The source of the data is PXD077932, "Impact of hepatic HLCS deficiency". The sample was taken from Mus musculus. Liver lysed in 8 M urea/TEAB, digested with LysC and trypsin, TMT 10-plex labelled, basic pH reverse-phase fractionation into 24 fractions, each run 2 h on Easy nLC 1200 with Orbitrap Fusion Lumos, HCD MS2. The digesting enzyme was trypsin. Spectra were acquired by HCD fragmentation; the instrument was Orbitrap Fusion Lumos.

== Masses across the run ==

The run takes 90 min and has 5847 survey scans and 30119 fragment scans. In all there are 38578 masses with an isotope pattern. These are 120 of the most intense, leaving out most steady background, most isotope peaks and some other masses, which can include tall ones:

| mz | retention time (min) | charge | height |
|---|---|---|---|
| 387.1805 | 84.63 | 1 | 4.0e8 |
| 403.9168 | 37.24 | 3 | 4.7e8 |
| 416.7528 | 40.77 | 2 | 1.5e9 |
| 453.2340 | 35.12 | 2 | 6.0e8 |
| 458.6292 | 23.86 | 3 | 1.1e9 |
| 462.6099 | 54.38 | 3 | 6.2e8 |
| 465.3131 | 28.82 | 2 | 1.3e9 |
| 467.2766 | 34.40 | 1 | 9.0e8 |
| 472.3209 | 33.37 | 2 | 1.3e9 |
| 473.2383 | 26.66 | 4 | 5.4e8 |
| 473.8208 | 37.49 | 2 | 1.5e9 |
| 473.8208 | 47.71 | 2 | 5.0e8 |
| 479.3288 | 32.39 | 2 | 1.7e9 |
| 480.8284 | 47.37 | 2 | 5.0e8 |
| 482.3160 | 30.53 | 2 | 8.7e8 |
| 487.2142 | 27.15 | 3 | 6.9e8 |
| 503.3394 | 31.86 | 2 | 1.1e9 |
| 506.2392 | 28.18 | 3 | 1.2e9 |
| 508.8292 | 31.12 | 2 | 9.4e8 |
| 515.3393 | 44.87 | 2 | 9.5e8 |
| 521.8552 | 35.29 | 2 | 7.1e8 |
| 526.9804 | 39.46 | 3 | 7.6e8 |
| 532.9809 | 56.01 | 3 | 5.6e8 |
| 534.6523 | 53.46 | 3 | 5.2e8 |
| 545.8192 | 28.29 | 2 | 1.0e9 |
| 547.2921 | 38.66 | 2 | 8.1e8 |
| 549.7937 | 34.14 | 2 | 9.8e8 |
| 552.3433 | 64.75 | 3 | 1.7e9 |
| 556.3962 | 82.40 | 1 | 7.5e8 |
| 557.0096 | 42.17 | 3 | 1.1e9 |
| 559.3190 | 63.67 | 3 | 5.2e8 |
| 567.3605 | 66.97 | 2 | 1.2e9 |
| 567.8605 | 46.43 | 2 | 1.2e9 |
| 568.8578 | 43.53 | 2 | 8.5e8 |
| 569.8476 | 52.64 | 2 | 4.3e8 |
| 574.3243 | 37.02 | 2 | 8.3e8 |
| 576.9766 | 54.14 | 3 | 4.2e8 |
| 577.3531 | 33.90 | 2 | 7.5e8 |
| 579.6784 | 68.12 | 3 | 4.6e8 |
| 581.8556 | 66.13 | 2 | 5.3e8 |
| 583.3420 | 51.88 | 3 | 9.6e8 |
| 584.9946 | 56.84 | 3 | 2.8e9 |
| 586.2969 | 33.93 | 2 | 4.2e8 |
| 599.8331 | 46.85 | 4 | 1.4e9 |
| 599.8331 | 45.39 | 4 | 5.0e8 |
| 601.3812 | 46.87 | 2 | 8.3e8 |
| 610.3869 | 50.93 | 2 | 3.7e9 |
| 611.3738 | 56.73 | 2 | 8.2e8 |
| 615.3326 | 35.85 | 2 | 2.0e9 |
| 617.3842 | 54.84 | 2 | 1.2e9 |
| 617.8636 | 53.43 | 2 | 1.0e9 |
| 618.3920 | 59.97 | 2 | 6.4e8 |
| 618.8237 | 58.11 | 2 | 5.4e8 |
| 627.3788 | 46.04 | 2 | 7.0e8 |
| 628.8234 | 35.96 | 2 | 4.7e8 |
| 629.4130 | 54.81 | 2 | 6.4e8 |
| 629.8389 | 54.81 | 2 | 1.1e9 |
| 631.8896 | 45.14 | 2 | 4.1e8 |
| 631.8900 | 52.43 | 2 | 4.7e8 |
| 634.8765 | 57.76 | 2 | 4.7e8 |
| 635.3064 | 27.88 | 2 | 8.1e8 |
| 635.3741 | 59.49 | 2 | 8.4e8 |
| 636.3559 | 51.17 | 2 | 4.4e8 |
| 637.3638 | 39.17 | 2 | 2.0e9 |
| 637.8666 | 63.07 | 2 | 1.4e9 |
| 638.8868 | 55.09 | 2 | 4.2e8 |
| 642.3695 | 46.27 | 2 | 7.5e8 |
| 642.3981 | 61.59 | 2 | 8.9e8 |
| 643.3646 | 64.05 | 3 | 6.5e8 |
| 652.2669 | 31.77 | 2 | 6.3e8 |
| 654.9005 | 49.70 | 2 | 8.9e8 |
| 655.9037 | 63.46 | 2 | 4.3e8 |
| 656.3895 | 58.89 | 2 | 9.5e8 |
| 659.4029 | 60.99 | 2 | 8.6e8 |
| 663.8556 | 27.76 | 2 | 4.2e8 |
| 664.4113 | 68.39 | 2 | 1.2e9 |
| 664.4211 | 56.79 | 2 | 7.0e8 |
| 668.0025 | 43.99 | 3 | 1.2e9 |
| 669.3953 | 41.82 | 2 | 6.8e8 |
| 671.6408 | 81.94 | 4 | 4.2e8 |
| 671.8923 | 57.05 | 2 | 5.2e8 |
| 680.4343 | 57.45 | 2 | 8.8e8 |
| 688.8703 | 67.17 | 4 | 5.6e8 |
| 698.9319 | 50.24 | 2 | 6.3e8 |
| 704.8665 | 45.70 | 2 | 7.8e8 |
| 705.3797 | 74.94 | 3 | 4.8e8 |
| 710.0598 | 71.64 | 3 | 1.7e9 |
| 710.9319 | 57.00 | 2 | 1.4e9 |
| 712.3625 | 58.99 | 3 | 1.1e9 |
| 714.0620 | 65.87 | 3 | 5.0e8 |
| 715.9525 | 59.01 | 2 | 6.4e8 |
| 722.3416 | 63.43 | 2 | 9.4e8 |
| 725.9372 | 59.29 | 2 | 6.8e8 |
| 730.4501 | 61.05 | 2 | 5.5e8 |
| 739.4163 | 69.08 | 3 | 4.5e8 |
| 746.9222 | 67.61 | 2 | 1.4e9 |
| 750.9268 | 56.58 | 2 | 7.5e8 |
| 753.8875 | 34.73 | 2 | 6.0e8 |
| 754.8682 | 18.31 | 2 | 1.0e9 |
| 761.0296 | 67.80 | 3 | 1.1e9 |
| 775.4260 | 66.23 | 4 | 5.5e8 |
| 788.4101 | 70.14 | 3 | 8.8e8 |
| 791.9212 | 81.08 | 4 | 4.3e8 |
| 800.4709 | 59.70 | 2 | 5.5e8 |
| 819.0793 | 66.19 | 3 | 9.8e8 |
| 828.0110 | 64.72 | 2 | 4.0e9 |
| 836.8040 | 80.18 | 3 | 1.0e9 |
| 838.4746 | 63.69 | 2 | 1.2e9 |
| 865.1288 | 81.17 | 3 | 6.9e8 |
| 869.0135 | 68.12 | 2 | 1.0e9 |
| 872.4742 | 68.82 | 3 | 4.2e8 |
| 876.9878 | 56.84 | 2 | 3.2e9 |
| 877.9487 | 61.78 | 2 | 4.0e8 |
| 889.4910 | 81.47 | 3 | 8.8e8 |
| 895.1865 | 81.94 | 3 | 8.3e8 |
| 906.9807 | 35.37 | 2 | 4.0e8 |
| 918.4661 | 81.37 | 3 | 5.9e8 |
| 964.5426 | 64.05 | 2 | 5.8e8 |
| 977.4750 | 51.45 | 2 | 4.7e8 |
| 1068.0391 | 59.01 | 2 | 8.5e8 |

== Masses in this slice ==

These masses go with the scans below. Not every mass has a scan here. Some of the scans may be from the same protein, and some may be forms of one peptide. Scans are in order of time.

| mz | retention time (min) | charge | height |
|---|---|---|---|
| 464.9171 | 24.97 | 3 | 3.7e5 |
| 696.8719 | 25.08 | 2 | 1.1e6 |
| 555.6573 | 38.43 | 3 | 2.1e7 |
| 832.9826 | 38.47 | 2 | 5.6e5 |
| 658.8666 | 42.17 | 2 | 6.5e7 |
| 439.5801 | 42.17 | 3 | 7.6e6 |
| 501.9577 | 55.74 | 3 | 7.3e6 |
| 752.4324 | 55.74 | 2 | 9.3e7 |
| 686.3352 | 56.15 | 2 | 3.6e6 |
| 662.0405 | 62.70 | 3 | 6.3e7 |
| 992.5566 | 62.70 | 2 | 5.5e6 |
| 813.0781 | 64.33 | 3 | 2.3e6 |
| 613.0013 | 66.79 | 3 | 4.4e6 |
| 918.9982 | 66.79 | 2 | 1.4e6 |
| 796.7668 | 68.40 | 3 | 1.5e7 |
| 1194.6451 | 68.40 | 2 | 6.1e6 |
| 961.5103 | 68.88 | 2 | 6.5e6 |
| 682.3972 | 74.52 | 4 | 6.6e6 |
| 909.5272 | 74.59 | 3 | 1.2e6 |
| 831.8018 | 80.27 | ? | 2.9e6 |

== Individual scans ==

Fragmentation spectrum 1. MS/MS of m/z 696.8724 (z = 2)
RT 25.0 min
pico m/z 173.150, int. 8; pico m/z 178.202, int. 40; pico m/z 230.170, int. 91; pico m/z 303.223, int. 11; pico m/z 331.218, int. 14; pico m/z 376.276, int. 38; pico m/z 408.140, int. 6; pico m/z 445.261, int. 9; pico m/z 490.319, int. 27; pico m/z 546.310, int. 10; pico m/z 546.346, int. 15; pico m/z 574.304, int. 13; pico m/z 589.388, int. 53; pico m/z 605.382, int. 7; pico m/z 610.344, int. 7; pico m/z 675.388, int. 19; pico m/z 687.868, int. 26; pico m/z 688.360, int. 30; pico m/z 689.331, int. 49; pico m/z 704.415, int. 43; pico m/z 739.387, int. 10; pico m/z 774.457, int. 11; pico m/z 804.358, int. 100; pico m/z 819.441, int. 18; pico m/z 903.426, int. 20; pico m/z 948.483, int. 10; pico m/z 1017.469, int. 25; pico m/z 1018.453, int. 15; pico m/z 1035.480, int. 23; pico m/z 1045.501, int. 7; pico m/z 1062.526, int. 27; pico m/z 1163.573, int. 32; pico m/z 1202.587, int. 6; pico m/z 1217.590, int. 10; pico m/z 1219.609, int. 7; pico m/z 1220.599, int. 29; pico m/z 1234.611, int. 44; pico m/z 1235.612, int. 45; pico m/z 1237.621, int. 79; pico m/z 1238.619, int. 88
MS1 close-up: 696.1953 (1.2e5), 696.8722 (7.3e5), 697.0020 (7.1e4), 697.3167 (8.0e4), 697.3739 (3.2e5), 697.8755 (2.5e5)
Fragment ions: y1 +K[+229.1629] = 376.276, y2 +N = 490.319, y3 +V = 589.388, y4 +D = 704.415, y5 +D = 819.441, y6 +E = 948.483, y7 +N = 1062.526, b1 +[+229.1629]-T = 331.218, b2 +N = 445.261, b3 +E = 574.304, b4 +D = 689.331, b5 +D = 804.358, b6 +V = 903.426, b7 +N = 1017.469, y7-NH3 = 1045.501, a1 = 303.223, a3 = 546.310, prec-H2O^2 = 687.868, prec-NH3^2 = 688.360, intact tag = 230.170
Sequence: [+229.1629]-TNEDDVNK[+229.1629] (prob. 0.99)
From: Uncharacterized protein KIAA1143 homolog (Q8K039)

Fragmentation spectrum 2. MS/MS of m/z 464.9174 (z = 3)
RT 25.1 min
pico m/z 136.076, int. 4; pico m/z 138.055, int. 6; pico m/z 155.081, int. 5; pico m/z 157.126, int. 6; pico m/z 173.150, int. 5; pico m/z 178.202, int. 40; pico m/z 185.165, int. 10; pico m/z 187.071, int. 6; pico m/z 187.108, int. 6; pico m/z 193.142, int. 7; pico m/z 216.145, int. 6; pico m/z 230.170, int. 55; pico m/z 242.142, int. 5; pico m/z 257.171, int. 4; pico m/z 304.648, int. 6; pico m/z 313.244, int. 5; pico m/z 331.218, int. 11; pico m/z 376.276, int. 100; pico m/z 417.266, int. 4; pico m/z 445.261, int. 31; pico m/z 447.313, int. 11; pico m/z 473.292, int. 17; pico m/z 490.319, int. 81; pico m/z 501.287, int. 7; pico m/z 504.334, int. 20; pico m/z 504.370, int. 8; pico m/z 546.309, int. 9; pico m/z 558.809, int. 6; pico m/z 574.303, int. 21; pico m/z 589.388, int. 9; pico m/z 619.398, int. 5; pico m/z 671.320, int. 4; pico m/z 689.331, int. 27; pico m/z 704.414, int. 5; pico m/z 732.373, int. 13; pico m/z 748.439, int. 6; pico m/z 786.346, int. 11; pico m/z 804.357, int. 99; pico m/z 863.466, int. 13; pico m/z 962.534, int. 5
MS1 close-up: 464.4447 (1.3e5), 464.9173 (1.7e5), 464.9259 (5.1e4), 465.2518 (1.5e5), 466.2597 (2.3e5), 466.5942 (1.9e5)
Same neutral mass as scan 1, in a different charge state and at about the same time. The peaks in common include scan 1's b2, b3, b4, b5, y1, y2, y3 and y4.
Fragment ions: y1 +K[+229.1629] = 376.276, y2 +N = 490.319, y3 +V = 589.388, y4 +D = 704.414, b1 +[+229.1629]-T = 331.218, b2 +N = 445.261, b3 +E = 574.303, b4 +D = 689.331, b5 +D = 804.357, y2-NH3 = 473.292, b4-H2O = 671.320, b5-H2O = 786.346, a2 = 417.266, a3 = 546.309, intact tag = 230.170
Sequence: [+229.1629]-TNEDDVNK[+229.1629] (prob. 0.99)
From: Uncharacterized protein KIAA1143 homolog (Q8K039)

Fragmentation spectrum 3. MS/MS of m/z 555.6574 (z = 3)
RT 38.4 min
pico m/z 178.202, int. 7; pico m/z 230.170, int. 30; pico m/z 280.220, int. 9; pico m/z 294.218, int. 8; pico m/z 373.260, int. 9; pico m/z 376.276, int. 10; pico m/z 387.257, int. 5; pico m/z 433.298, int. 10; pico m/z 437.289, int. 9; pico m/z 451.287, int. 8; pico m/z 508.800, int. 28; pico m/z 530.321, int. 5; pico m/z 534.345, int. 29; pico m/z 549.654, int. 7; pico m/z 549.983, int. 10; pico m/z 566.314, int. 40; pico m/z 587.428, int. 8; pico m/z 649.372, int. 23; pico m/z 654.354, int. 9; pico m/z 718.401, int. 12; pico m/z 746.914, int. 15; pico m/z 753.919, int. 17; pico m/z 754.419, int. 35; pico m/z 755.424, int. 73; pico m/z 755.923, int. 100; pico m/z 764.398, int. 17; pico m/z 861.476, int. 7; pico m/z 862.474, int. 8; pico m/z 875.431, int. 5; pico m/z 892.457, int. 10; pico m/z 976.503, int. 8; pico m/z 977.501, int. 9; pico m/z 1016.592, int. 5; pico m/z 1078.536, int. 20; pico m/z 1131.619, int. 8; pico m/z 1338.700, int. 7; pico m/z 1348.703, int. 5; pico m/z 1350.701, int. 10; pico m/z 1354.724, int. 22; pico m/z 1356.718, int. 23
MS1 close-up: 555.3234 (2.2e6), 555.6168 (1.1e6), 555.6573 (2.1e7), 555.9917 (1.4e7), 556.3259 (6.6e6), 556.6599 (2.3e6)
Fragment ions: y1 +K[+229.1629] = 376.276, y2 +G = 433.298, y3 +T = 534.345, y4 +D = 649.372, y5 +D = 764.398, y6 +Q = 892.457, y7 +W = 1078.536, b1 +[+229.1629]-K[+229.1629] = 587.428, b1^2 = 294.218, b2^2 +W = 387.257, b3^2 +Q = 451.287, b4 +D = 1016.592, b4^2 = 508.800, b5 +D = 1131.619, b5^2 = 566.314, y6-NH3 = 875.431, prec-H2O^3 = 549.654, prec-NH3^3 = 549.983, intact tag = 230.170
Sequence: [+229.1629]-K[+229.1629]WQDDTGK[+229.1629] (prob. 0.99)
From: Large ribosomal subunit protein uL3 (Rpl3, P27659)

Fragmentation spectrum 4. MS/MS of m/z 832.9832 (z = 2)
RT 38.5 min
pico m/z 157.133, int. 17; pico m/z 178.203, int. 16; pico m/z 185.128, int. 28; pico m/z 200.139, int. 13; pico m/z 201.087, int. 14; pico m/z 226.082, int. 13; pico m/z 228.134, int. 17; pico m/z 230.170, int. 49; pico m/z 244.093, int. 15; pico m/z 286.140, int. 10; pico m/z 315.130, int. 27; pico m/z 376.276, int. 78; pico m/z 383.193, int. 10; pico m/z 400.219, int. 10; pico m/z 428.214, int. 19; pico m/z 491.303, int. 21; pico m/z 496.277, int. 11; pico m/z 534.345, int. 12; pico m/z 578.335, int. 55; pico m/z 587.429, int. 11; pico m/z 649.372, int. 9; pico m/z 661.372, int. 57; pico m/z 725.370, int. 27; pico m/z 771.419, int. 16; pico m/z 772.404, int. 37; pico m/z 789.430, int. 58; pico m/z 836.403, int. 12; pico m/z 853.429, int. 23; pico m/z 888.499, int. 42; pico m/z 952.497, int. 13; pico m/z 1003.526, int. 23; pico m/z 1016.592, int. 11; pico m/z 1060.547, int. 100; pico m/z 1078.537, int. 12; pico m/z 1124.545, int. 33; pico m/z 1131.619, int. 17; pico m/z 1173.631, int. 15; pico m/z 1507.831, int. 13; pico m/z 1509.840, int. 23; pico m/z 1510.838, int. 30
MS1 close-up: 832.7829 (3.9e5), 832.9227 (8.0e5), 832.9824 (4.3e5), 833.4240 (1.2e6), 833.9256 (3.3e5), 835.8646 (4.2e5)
Same neutral mass as scan 3, in a different charge state and at about the same time. Recurring here: that scan's b1, b4, b5, y1, y3, y4 and y7.
Fragment ions: y1 +K[+229.1629] = 376.276, y3 +TG = 534.345, y4 +D = 649.372, y7 +WQD = 1078.537, b1 +[+229.1629]-K[+229.1629] = 587.429, b4 +WQD = 1016.592, b5 +D = 1131.619, intact tag = 230.170
Sequence: [+229.1629]-K[+229.1629]WQDDTGK[+229.1629] (prob. 0.99)
From: Large ribosomal subunit protein uL3 (Rpl3, P27659)

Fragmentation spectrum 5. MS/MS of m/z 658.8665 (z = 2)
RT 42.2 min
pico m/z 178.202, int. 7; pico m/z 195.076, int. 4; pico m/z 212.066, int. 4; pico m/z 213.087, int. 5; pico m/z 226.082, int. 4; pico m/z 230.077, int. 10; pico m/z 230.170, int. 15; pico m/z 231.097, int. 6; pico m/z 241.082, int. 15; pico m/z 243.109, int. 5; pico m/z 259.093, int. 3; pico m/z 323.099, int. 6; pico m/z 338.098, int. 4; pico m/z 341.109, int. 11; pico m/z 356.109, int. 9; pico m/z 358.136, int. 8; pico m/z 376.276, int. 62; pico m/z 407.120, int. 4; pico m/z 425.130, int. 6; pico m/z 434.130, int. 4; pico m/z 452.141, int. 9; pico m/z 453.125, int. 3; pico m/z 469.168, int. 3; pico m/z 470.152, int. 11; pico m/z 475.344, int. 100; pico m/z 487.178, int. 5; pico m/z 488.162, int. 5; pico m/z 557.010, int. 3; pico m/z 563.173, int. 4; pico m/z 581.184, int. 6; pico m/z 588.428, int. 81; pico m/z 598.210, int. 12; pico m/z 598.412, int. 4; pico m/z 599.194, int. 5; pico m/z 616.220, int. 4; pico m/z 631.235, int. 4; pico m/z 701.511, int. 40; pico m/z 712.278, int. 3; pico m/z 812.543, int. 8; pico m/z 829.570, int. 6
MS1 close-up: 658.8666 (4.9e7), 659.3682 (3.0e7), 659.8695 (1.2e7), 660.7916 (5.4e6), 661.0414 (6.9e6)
Fragment ions: y1 +K[+229.1629] = 376.276, y2 +V = 475.344, y3 +I = 588.428, y4 +L = 701.511, y5 +Q = 829.570, b2 +EE = 259.093, b4 +DN = 488.162, b5 +Q = 616.220, y5-NH3 = 812.543, b2-H2O = 241.082, b3-H2O = 356.109, b4-H2O = 470.152, b5-H2O = 598.210, b5-NH3 = 599.194, b6-NH3 = 712.278, a2 = 231.097, DN internal = 230.077, NQ internal = 243.109, DNQ internal = 358.136, EDNQ internal = 487.178, intact tag = 230.170
Sequence: EEDNQLIVK[+229.1629] (prob. 0.99)
From: CD82 antigen (Cd82, P40237)

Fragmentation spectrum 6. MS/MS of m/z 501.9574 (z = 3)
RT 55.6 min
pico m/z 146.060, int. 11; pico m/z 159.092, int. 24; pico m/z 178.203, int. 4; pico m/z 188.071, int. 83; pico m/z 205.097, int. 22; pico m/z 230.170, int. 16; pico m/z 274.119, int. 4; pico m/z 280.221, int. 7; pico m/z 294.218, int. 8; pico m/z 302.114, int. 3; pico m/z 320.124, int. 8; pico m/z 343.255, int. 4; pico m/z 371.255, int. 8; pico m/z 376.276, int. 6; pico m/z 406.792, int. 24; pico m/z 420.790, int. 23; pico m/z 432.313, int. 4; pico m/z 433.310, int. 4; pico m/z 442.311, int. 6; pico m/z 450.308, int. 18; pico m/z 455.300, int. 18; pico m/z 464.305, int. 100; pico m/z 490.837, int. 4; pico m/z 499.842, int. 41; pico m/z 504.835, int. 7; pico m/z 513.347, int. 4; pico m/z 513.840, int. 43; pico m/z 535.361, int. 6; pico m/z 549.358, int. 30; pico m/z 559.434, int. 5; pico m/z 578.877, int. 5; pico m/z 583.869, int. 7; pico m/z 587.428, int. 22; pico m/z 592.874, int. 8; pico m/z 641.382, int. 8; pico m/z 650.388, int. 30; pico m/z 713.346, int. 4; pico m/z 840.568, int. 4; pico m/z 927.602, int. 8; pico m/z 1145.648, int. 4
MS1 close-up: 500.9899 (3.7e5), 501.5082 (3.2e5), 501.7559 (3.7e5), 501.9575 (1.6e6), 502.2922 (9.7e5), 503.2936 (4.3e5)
Fragment ions: y1 +W = 205.097, y2 +D = 320.124, b1 +[+229.1629]-K[+229.1629] = 587.428, b1^2 = 294.218, b3^2 +PG = 371.255, b4 +V = 840.568, b4^2 = 420.790, b5 +S = 927.602, b5^2 = 464.305, b6^2 +V = 513.840, b7^2 +A = 549.358, b8^2 +S = 592.874, b9^2 +D = 650.388, y2-H2O = 302.114, b5-H2O^2 = 455.300, b6-H2O^2 = 504.835, b8-H2O^2 = 583.869, b9-H2O^2 = 641.382, a1 = 559.434, immonium W = 159.092, intact tag = 230.170
Sequence: [+229.1629]-K[+229.1629]PGVSVASDW (prob. 0.99)
From: Neutral alpha-glucosidase AB (Ganab, Q8BHN3)

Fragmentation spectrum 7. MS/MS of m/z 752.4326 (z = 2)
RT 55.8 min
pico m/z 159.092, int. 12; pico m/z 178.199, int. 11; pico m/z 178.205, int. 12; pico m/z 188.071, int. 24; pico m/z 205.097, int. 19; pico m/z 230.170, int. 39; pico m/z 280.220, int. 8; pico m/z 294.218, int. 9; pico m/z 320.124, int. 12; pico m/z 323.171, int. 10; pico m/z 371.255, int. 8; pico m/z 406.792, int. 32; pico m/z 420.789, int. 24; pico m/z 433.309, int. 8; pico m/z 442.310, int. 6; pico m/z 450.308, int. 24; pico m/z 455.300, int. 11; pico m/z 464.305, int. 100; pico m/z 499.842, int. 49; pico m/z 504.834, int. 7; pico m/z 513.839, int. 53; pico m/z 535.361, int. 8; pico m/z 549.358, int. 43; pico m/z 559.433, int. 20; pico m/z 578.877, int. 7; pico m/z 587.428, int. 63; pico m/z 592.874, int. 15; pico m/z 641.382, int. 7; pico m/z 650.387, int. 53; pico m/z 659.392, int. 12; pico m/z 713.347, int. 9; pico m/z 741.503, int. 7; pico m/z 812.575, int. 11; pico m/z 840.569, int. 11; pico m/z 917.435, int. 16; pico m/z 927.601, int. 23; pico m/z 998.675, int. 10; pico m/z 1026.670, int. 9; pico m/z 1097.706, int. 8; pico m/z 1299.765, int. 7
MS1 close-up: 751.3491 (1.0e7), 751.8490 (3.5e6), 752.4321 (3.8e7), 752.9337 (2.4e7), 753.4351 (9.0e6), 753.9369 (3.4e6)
Same neutral mass as scan 6, at another charge and at about the same time. Recurring here: scan 6's b5, b5^2, b6^2, b7^2, b8^2, b9^2, y1 and y2.
Fragment ions: y1 +W = 205.097, y2 +D = 320.124, y9 = 917.435, b1 +[+229.1629]-K[+229.1629] = 587.428, b3 +PG = 741.503, b4 +V = 840.569, b5 +S = 927.601, b5^2 = 464.305, b6 +V = 1026.670, b6^2 = 513.839, b7 +A = 1097.706, b7^2 = 549.358, b8^2 +S = 592.874, b9 +D = 1299.765, b9^2 = 650.387, b5-H2O^2 = 455.300, b6-H2O^2 = 504.834, b9-H2O^2 = 641.382, a1 = 559.433, a4 = 812.575, a6 = 998.675, immonium W = 159.092, intact tag = 230.170
Sequence: [+229.1629]-K[+229.1629]PGVSVASDW (prob. 0.99)
From: Neutral alpha-glucosidase AB (Ganab, Q8BHN3)

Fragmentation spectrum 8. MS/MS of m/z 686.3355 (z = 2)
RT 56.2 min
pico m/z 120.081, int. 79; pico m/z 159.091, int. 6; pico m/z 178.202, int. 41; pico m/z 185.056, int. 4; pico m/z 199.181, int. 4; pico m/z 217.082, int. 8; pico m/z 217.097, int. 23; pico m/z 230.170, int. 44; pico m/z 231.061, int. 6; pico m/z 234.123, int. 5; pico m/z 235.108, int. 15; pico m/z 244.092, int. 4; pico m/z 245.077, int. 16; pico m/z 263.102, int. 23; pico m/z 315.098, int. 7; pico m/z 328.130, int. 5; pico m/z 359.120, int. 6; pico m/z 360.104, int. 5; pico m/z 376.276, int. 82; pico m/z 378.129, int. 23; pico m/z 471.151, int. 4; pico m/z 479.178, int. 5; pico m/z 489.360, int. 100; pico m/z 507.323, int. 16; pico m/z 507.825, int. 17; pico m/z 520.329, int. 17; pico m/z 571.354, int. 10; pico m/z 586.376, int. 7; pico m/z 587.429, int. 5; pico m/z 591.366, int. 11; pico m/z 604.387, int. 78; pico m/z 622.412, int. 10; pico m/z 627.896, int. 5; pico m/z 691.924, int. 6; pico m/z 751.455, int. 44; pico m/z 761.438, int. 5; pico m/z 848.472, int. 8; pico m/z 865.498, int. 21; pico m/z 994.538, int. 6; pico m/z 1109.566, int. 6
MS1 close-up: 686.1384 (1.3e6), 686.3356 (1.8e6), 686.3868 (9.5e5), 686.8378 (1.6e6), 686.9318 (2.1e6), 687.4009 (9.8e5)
Fragment ions: y1 +K[+229.1629] = 376.276, y2 +L = 489.360, y3 +D = 604.387, y4 +F = 751.455, y5 +N = 865.498, y6 +E = 994.538, y7 +D = 1109.566, b2 +FD = 263.102, b3 +D = 378.129, y3-H2O = 586.376, y5-NH3 = 848.472, a2 = 235.108, DE-CO internal = 217.082, DD internal = 231.061, EN internal = 244.092, DE internal = 245.077, DEN internal = 359.120, DDE internal = 360.104, immonium F = 120.081, intact tag = 230.170
Sequence: FDDENFDLK[+229.1629] (prob. 0.99)
From: E3 SUMO-protein ligase RanBP2 (Ranbp2, Q9ERU9)

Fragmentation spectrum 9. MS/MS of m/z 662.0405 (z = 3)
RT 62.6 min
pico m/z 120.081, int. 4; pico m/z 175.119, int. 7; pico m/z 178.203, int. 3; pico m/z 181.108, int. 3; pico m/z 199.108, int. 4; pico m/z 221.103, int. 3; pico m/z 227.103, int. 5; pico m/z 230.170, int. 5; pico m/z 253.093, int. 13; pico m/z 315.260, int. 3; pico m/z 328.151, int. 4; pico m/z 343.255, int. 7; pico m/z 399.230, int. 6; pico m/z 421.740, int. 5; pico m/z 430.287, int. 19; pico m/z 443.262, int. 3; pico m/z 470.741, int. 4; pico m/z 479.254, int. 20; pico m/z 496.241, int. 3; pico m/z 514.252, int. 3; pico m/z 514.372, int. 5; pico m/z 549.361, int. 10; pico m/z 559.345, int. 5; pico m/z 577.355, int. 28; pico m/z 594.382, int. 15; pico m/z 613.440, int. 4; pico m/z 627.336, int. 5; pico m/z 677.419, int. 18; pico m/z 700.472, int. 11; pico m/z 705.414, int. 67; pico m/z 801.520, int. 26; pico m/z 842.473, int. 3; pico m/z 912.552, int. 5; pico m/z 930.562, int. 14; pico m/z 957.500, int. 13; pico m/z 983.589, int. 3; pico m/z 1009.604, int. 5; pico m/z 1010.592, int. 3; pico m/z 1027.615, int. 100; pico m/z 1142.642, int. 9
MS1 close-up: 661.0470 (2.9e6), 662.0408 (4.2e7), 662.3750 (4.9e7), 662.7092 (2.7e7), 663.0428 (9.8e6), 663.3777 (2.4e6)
Fragment ions: y1 +R = 175.119, y4 +LIL = 514.372, y5 +V = 613.440, y6 +S = 700.472, y7 +T = 801.520, y8 +E = 930.562, y9 +P = 1027.615, y10 +D = 1142.642, b1 +[+229.1629]-L = 343.255, b2 +S = 430.287, b3 +F = 577.355, b4 +Q = 705.414, b5 +H = 842.473, b5^2 = 421.740, b6 +D = 957.500, b6^2 = 479.254, y8-H2O = 912.552, y9-H2O = 1009.604, y9-NH3 = 1010.592, b3-H2O = 559.345, b6-NH3^2 = 470.741, a1 = 315.260, a3 = 549.361, a4 = 677.419, PE-CO internal = 199.108, PE internal = 227.103, HD internal = 253.093, PET internal = 328.151, PETSV internal = 514.252, PETSVL internal = 627.336, immonium F = 120.081, intact tag = 230.170
Sequence: [+229.1629]-LSFQHDPETSVLILR (prob. 0.99)
From: Neutral alpha-glucosidase AB (Ganab, Q8BHN3)

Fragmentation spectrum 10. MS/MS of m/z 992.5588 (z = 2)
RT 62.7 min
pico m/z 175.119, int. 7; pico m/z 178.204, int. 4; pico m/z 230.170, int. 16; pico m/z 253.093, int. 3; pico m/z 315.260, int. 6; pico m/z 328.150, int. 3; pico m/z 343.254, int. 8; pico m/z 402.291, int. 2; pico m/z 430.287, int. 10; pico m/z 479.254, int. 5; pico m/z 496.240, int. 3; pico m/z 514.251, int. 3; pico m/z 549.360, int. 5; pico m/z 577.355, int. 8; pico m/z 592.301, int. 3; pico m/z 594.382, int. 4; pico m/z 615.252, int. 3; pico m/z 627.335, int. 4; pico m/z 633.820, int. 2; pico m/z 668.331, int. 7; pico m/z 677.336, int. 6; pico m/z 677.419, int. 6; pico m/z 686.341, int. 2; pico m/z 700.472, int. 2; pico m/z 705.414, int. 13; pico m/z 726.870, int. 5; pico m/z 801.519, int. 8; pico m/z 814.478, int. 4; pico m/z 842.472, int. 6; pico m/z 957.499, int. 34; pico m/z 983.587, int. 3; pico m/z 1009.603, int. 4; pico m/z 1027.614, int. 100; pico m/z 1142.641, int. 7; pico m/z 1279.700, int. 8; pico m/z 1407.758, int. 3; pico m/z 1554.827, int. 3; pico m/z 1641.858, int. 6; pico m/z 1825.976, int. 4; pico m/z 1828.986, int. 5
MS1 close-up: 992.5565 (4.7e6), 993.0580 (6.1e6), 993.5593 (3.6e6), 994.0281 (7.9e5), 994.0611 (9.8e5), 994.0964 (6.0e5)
Same neutral mass as scan 9, in a different charge state and at about the same time. Recurring here: that scan's b4, b5, b6, y1, y6, y7, y9 and y10.
Fragment ions: y1 +R = 175.119, y6 = 700.472, y7 +T = 801.519, y9 +PE = 1027.614, y10 +D = 1142.641, y11 +H = 1279.700, y12 +Q = 1407.758, y13 +F = 1554.827, y14 +S = 1641.858, b1 +[+229.1629]-L = 343.254, b2 +S = 430.287, b3 +F = 577.355, b4 +Q = 705.414, b5 +H = 842.472, b6 +D = 957.499, b8^2 +PE = 592.301, b10^2 +TS = 686.341, y9-H2O = 1009.603, b9-H2O^2 = 633.820, b10-H2O^2 = 677.336, b11-H2O^2 = 726.870, a1 = 315.260, a2 = 402.291, a3 = 549.360, a4 = 677.419, a5 = 814.478, HD internal = 253.093, PET internal = 328.150, PETSV internal = 514.251, PETSVL internal = 627.335, intact tag = 230.170
Sequence: [+229.1629]-LSFQHDPETSVLILR (prob. 0.99)
From: Neutral alpha-glucosidase AB (Ganab, Q8BHN3)

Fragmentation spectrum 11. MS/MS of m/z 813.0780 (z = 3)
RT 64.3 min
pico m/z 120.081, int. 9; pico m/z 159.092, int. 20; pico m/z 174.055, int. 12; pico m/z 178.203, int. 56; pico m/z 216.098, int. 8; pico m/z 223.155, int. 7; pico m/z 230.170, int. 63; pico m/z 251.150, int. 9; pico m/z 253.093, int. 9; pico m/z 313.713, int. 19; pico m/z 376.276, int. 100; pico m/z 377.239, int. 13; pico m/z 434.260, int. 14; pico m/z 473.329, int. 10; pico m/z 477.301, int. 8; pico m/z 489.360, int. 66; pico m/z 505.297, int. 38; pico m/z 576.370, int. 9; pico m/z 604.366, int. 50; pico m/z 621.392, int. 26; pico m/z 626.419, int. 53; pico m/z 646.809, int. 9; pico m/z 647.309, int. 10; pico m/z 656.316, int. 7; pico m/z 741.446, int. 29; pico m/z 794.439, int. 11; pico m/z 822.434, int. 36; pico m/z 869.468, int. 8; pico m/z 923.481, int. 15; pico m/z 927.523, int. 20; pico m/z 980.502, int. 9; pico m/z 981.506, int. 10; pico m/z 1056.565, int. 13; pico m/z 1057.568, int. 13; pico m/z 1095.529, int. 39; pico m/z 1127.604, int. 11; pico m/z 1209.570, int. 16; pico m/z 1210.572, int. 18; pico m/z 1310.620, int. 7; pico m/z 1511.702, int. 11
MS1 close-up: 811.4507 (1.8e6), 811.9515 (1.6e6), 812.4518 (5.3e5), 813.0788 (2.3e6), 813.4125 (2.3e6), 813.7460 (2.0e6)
Fragment ions: y1 +K[+229.1629] = 376.276, y2 +L = 489.360, y3 +H = 626.419, y3^2 = 313.713, y4 +D = 741.446, y5 +W = 927.523, y6 +E = 1056.565, y7 +A = 1127.604, b1 +[+229.1629]-F = 377.239, b2 +G = 434.260, b3 +A = 505.297, b4 +V = 604.366, b5 +W[+31.9898] = 822.434, b6 +T = 923.481, b7 +G = 980.502, b8 +D = 1095.529, b9 +N = 1209.570, b10 +T = 1310.620, a3 = 477.301, a4 = 576.370, a5 = 794.439, NT internal = 216.098, HL-CO internal = 223.155, HL internal = 251.150, DH internal = 253.093, immonium F = 120.081, immonium W = 159.092, intact tag = 230.170, b7 M+1 = 981.506, y6 M+1 = 1057.568, b9 M+1 = 1210.572
Sequence: [+229.1629]-FGAVW[+31.9898]TGDNTAEWDHLK[+229.1629] (prob. 0.90)
From: Neutral alpha-glucosidase AB (Ganab, Q8BHN3)

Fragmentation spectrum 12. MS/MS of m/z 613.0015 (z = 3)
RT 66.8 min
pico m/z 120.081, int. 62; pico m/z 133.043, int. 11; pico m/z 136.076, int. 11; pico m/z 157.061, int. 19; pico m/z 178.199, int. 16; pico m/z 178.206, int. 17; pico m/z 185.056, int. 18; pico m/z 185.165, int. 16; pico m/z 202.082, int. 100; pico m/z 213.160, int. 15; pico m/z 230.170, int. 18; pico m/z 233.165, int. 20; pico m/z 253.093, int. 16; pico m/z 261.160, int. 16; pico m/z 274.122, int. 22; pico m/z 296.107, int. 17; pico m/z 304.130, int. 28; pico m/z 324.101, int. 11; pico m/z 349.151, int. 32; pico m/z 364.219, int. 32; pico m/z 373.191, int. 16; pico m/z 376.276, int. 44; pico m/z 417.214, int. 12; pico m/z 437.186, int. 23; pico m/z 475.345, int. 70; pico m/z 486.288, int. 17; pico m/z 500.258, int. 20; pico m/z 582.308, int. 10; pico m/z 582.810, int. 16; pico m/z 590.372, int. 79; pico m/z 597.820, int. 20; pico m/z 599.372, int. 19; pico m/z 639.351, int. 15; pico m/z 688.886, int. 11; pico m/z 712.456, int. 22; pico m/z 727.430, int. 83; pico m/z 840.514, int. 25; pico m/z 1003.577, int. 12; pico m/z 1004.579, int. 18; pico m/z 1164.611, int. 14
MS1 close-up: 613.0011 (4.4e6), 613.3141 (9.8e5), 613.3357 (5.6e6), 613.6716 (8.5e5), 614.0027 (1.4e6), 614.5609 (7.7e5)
Fragment ions: y1 +K[+229.1629] = 376.276, y2 +V = 475.345, y3 +D = 590.372, y4 +H = 727.430, y4^2 = 364.219, y5 +L = 840.514, y6 +Y = 1003.577, y7^2 +C[+57.0215] = 582.308, b2 +SN = 202.082, b3 +F = 349.151, b2-NH3 = 185.056, LV-CO internal = 185.165, LV internal = 213.160, FL-CO internal = 233.165, HD internal = 253.093, FL internal = 261.160, LC[+57.0215] internal = 274.122, C[+57.0215]Y-CO internal = 296.107, C[+57.0215]Y internal = 324.101, VLC[+57.0215] internal = 373.191, LC[+57.0215]Y internal = 437.186, immonium F = 120.081, immonium C(cam) = 133.043, immonium Y = 136.076, intact tag = 230.170
Sequence: SNFLVLC[+57.0215]YLHDVK[+229.1629] (prob. 0.99)
From: Prolyl endopeptidase (Prep, Q9QUR6)

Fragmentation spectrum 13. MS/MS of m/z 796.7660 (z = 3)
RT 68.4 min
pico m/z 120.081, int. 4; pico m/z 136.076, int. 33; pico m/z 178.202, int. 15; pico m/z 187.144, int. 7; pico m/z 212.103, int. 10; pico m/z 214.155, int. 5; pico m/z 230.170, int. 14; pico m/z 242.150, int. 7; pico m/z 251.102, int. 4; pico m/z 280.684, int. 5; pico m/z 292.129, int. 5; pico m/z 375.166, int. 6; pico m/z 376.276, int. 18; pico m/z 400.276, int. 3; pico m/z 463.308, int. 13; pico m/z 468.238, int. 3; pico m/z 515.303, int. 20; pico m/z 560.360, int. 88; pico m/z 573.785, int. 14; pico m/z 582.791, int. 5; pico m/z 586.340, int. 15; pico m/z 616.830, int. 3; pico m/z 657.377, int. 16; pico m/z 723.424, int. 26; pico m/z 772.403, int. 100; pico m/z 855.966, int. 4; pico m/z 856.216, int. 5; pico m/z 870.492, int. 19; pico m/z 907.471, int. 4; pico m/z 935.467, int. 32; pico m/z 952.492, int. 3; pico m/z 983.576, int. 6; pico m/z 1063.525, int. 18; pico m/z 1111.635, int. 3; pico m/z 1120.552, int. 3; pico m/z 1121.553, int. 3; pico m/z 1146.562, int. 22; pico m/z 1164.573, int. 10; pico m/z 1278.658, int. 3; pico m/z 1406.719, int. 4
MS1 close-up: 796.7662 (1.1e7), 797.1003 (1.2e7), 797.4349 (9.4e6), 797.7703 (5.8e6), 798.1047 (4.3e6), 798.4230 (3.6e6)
Fragment ions: y1 +K[+229.1629] = 376.276, y2 +S = 463.308, y3 +P = 560.360, y3^2 = 280.684, y4 +Y = 723.424, y5 +F = 870.492, y6 +I = 983.576, y7 +Q = 1111.635, b2 +[+229.1629]-GI = 400.276, b3 +D = 515.303, b4 +A = 586.340, b5 +A = 657.377, b6 +D = 772.403, b7 +Y = 935.467, b8 +Q = 1063.525, b9 +T = 1164.573, b9-H2O = 1146.562, a7 = 907.471, IQ-CO internal = 214.155, IQ internal = 242.150, YQ internal = 292.129, immonium F = 120.081, immonium Y = 136.076, intact tag = 230.170
Sequence: [+229.1629]-GIDAADYQTIQIFYPSK[+229.1629] (prob. 0.99)
From: Prolyl endopeptidase (Prep, Q9QUR6)

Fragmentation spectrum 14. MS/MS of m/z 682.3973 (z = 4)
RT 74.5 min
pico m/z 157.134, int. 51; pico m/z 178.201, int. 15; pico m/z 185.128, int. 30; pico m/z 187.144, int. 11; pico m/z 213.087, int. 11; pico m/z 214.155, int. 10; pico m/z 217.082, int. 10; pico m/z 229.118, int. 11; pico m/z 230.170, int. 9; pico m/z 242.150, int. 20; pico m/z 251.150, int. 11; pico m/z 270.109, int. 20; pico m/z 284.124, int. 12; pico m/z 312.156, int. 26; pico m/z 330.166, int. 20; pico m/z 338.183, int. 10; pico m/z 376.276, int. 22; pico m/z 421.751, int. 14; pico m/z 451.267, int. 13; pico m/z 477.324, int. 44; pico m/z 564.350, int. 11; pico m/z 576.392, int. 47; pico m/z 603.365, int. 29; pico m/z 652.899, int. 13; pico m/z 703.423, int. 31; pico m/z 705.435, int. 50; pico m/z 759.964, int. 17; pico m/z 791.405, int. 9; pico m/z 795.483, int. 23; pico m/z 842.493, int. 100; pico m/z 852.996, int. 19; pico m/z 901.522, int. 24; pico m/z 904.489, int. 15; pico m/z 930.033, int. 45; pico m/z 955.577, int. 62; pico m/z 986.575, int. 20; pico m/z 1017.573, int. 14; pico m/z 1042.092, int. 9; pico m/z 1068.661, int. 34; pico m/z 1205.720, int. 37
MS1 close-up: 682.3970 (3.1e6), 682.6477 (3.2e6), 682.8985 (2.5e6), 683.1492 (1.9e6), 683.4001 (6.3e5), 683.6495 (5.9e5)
Fragment ions: y1 +K[+229.1629] = 376.276, y2 +T = 477.324, y3 +V = 576.392, y4 +E = 705.435, y5 +H = 842.493, y5^2 = 421.751, y6 +I = 955.577, y7 +L = 1068.661, y8 +H = 1205.720, y8^2 = 603.365, y9^2 +V = 652.899, y10^2 +T = 703.423, y11^2 +L = 759.964, y12^2 +A = 795.483, y13^2 +D = 852.996, y14^2 +P = 901.522, y15^2 +G = 930.033, y16^2 +L = 986.575, b2 +AL = 185.128, y17-NH3^2 = 1042.092, a2 = 157.134, PD internal = 213.087, LQ-CO internal = 214.155, DT internal = 217.082, LD internal = 229.118, LQ internal = 242.150, HL internal = 251.150, GPD internal = 270.109, PDA internal = 284.124, LDT-H2O internal = 312.156, LDT internal = 330.166, TVH internal = 338.183, LTVH internal = 451.267, intact tag = 230.170
Sequence: ALLDTLQLGPDALTVHLIHEVTK[+229.1629] (prob. 0.99)
From: Neutral alpha-glucosidase AB (Ganab, Q8BHN3)

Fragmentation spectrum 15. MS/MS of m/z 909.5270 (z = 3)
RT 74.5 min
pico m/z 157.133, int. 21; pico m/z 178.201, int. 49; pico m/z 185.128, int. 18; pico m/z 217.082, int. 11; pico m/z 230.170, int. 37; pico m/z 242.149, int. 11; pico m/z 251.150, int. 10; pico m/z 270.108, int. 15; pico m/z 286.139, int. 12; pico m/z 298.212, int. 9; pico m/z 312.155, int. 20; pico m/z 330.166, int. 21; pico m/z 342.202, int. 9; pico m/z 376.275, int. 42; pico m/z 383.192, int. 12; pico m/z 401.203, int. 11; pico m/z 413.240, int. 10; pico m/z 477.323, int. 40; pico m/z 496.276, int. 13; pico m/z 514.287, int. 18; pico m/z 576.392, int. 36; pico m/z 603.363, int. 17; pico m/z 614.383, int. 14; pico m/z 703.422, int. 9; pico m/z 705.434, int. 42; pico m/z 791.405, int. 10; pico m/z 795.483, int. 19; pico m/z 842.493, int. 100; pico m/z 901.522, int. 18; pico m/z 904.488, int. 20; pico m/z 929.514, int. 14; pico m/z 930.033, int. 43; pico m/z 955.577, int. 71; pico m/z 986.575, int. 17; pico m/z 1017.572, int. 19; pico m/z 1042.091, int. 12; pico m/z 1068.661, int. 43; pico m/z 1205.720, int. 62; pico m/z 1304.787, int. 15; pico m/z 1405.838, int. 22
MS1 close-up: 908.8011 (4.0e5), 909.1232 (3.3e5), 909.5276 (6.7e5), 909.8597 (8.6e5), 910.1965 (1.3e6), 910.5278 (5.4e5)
Same neutral mass as scan 14, in a different charge state and at about the same time. Shared peaks include that scan's y7, y8, y8^2, y10^2, y12^2, y14^2, y15^2 and y16^2.
Fragment ions: y1 +K[+229.1629] = 376.275, y2 +T = 477.323, y3 +V = 576.392, y4 +E = 705.434, y5 +H = 842.493, y6 +I = 955.577, y7 +L = 1068.661, y8 +H = 1205.720, y8^2 = 603.363, y9 +V = 1304.787, y10 +T = 1405.838, y10^2 = 703.422, y12^2 +AL = 795.483, y14^2 +PD = 901.522, y15^2 +G = 930.033, y16^2 +L = 986.575, b2 +AL = 185.128, b3 +L = 298.212, b4 +D = 413.240, b5 +T = 514.287, y17-NH3^2 = 1042.091, b5-H2O = 496.276, a2 = 157.133, DT internal = 217.082, LQ internal = 242.149, HL internal = 251.150, GPD internal = 270.108, LDT-H2O internal = 312.155, LDT internal = 330.166, LLD internal = 342.202, LGPD internal = 383.192, DALT internal = 401.203, intact tag = 230.170
Sequence: ALLDTLQLGPDALTVHLIHEVTK[+229.1629] (prob. 0.99)
From: Neutral alpha-glucosidase AB (Ganab, Q8BHN3)

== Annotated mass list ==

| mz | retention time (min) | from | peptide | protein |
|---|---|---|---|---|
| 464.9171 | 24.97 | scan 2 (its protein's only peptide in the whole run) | [+229.1629]-TNEDDVNK[+229.1629] | Uncharacterized protein KIAA1143 homolog (Q8K039) (rests on one peptide) |
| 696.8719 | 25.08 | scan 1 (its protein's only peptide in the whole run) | [+229.1629]-TNEDDVNK[+229.1629] | Uncharacterized protein KIAA1143 homolog (Q8K039) (rests on one peptide) |
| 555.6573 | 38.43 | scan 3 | [+229.1629]-K[+229.1629]WQDDTGK[+229.1629] | Rpl3 |
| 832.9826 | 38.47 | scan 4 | [+229.1629]-K[+229.1629]WQDDTGK[+229.1629] | Rpl3 |
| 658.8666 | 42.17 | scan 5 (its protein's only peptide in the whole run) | EEDNQLIVK[+229.1629] | Cd82 (rests on one peptide) |
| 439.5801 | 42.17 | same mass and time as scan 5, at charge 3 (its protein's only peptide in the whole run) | EEDNQLIVK[+229.1629] | Cd82 (rests on one peptide) |
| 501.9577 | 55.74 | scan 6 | [+229.1629]-K[+229.1629]PGVSVASDW | Ganab |
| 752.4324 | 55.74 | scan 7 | [+229.1629]-K[+229.1629]PGVSVASDW | Ganab |
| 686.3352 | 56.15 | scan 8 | FDDENFDLK[+229.1629] | Ranbp2 |
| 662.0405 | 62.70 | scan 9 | [+229.1629]-LSFQHDPETSVLILR | Ganab |
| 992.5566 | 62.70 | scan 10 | [+229.1629]-LSFQHDPETSVLILR | Ganab |
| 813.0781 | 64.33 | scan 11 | [+229.1629]-FGAVW[+31.9898]TGDNTAEWDHLK[+229.1629] | Ganab |
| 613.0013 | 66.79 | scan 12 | SNFLVLC[+57.0215]YLHDVK[+229.1629] | Prep |
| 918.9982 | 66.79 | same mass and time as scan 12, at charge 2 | SNFLVLC[+57.0215]YLHDVK[+229.1629] | Prep |
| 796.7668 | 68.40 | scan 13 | [+229.1629]-GIDAADYQTIQIFYPSK[+229.1629] | Prep |
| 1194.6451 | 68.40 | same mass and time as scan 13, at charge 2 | [+229.1629]-GIDAADYQTIQIFYPSK[+229.1629] | Prep |
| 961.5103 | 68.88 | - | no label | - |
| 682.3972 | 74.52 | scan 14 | ALLDTLQLGPDALTVHLIHEVTK[+229.1629] | Ganab |
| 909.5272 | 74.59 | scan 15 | ALLDTLQLGPDALTVHLIHEVTK[+229.1629] | Ganab |
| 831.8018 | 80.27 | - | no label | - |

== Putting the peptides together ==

- Scans 6, 7, 9, 10, 11, 14 and 15: 4 peptides of Neutral alpha-glucosidase AB (Ganab, Q8BHN3). These scans cover residues 62-84, 611-627 and 915-939 of its 944 residues.
- Scans 12 and 13: 2 peptides of Prolyl endopeptidase (Prep, Q9QUR6). These scans cover residues 346-358 and 429-445 of its 710 residues.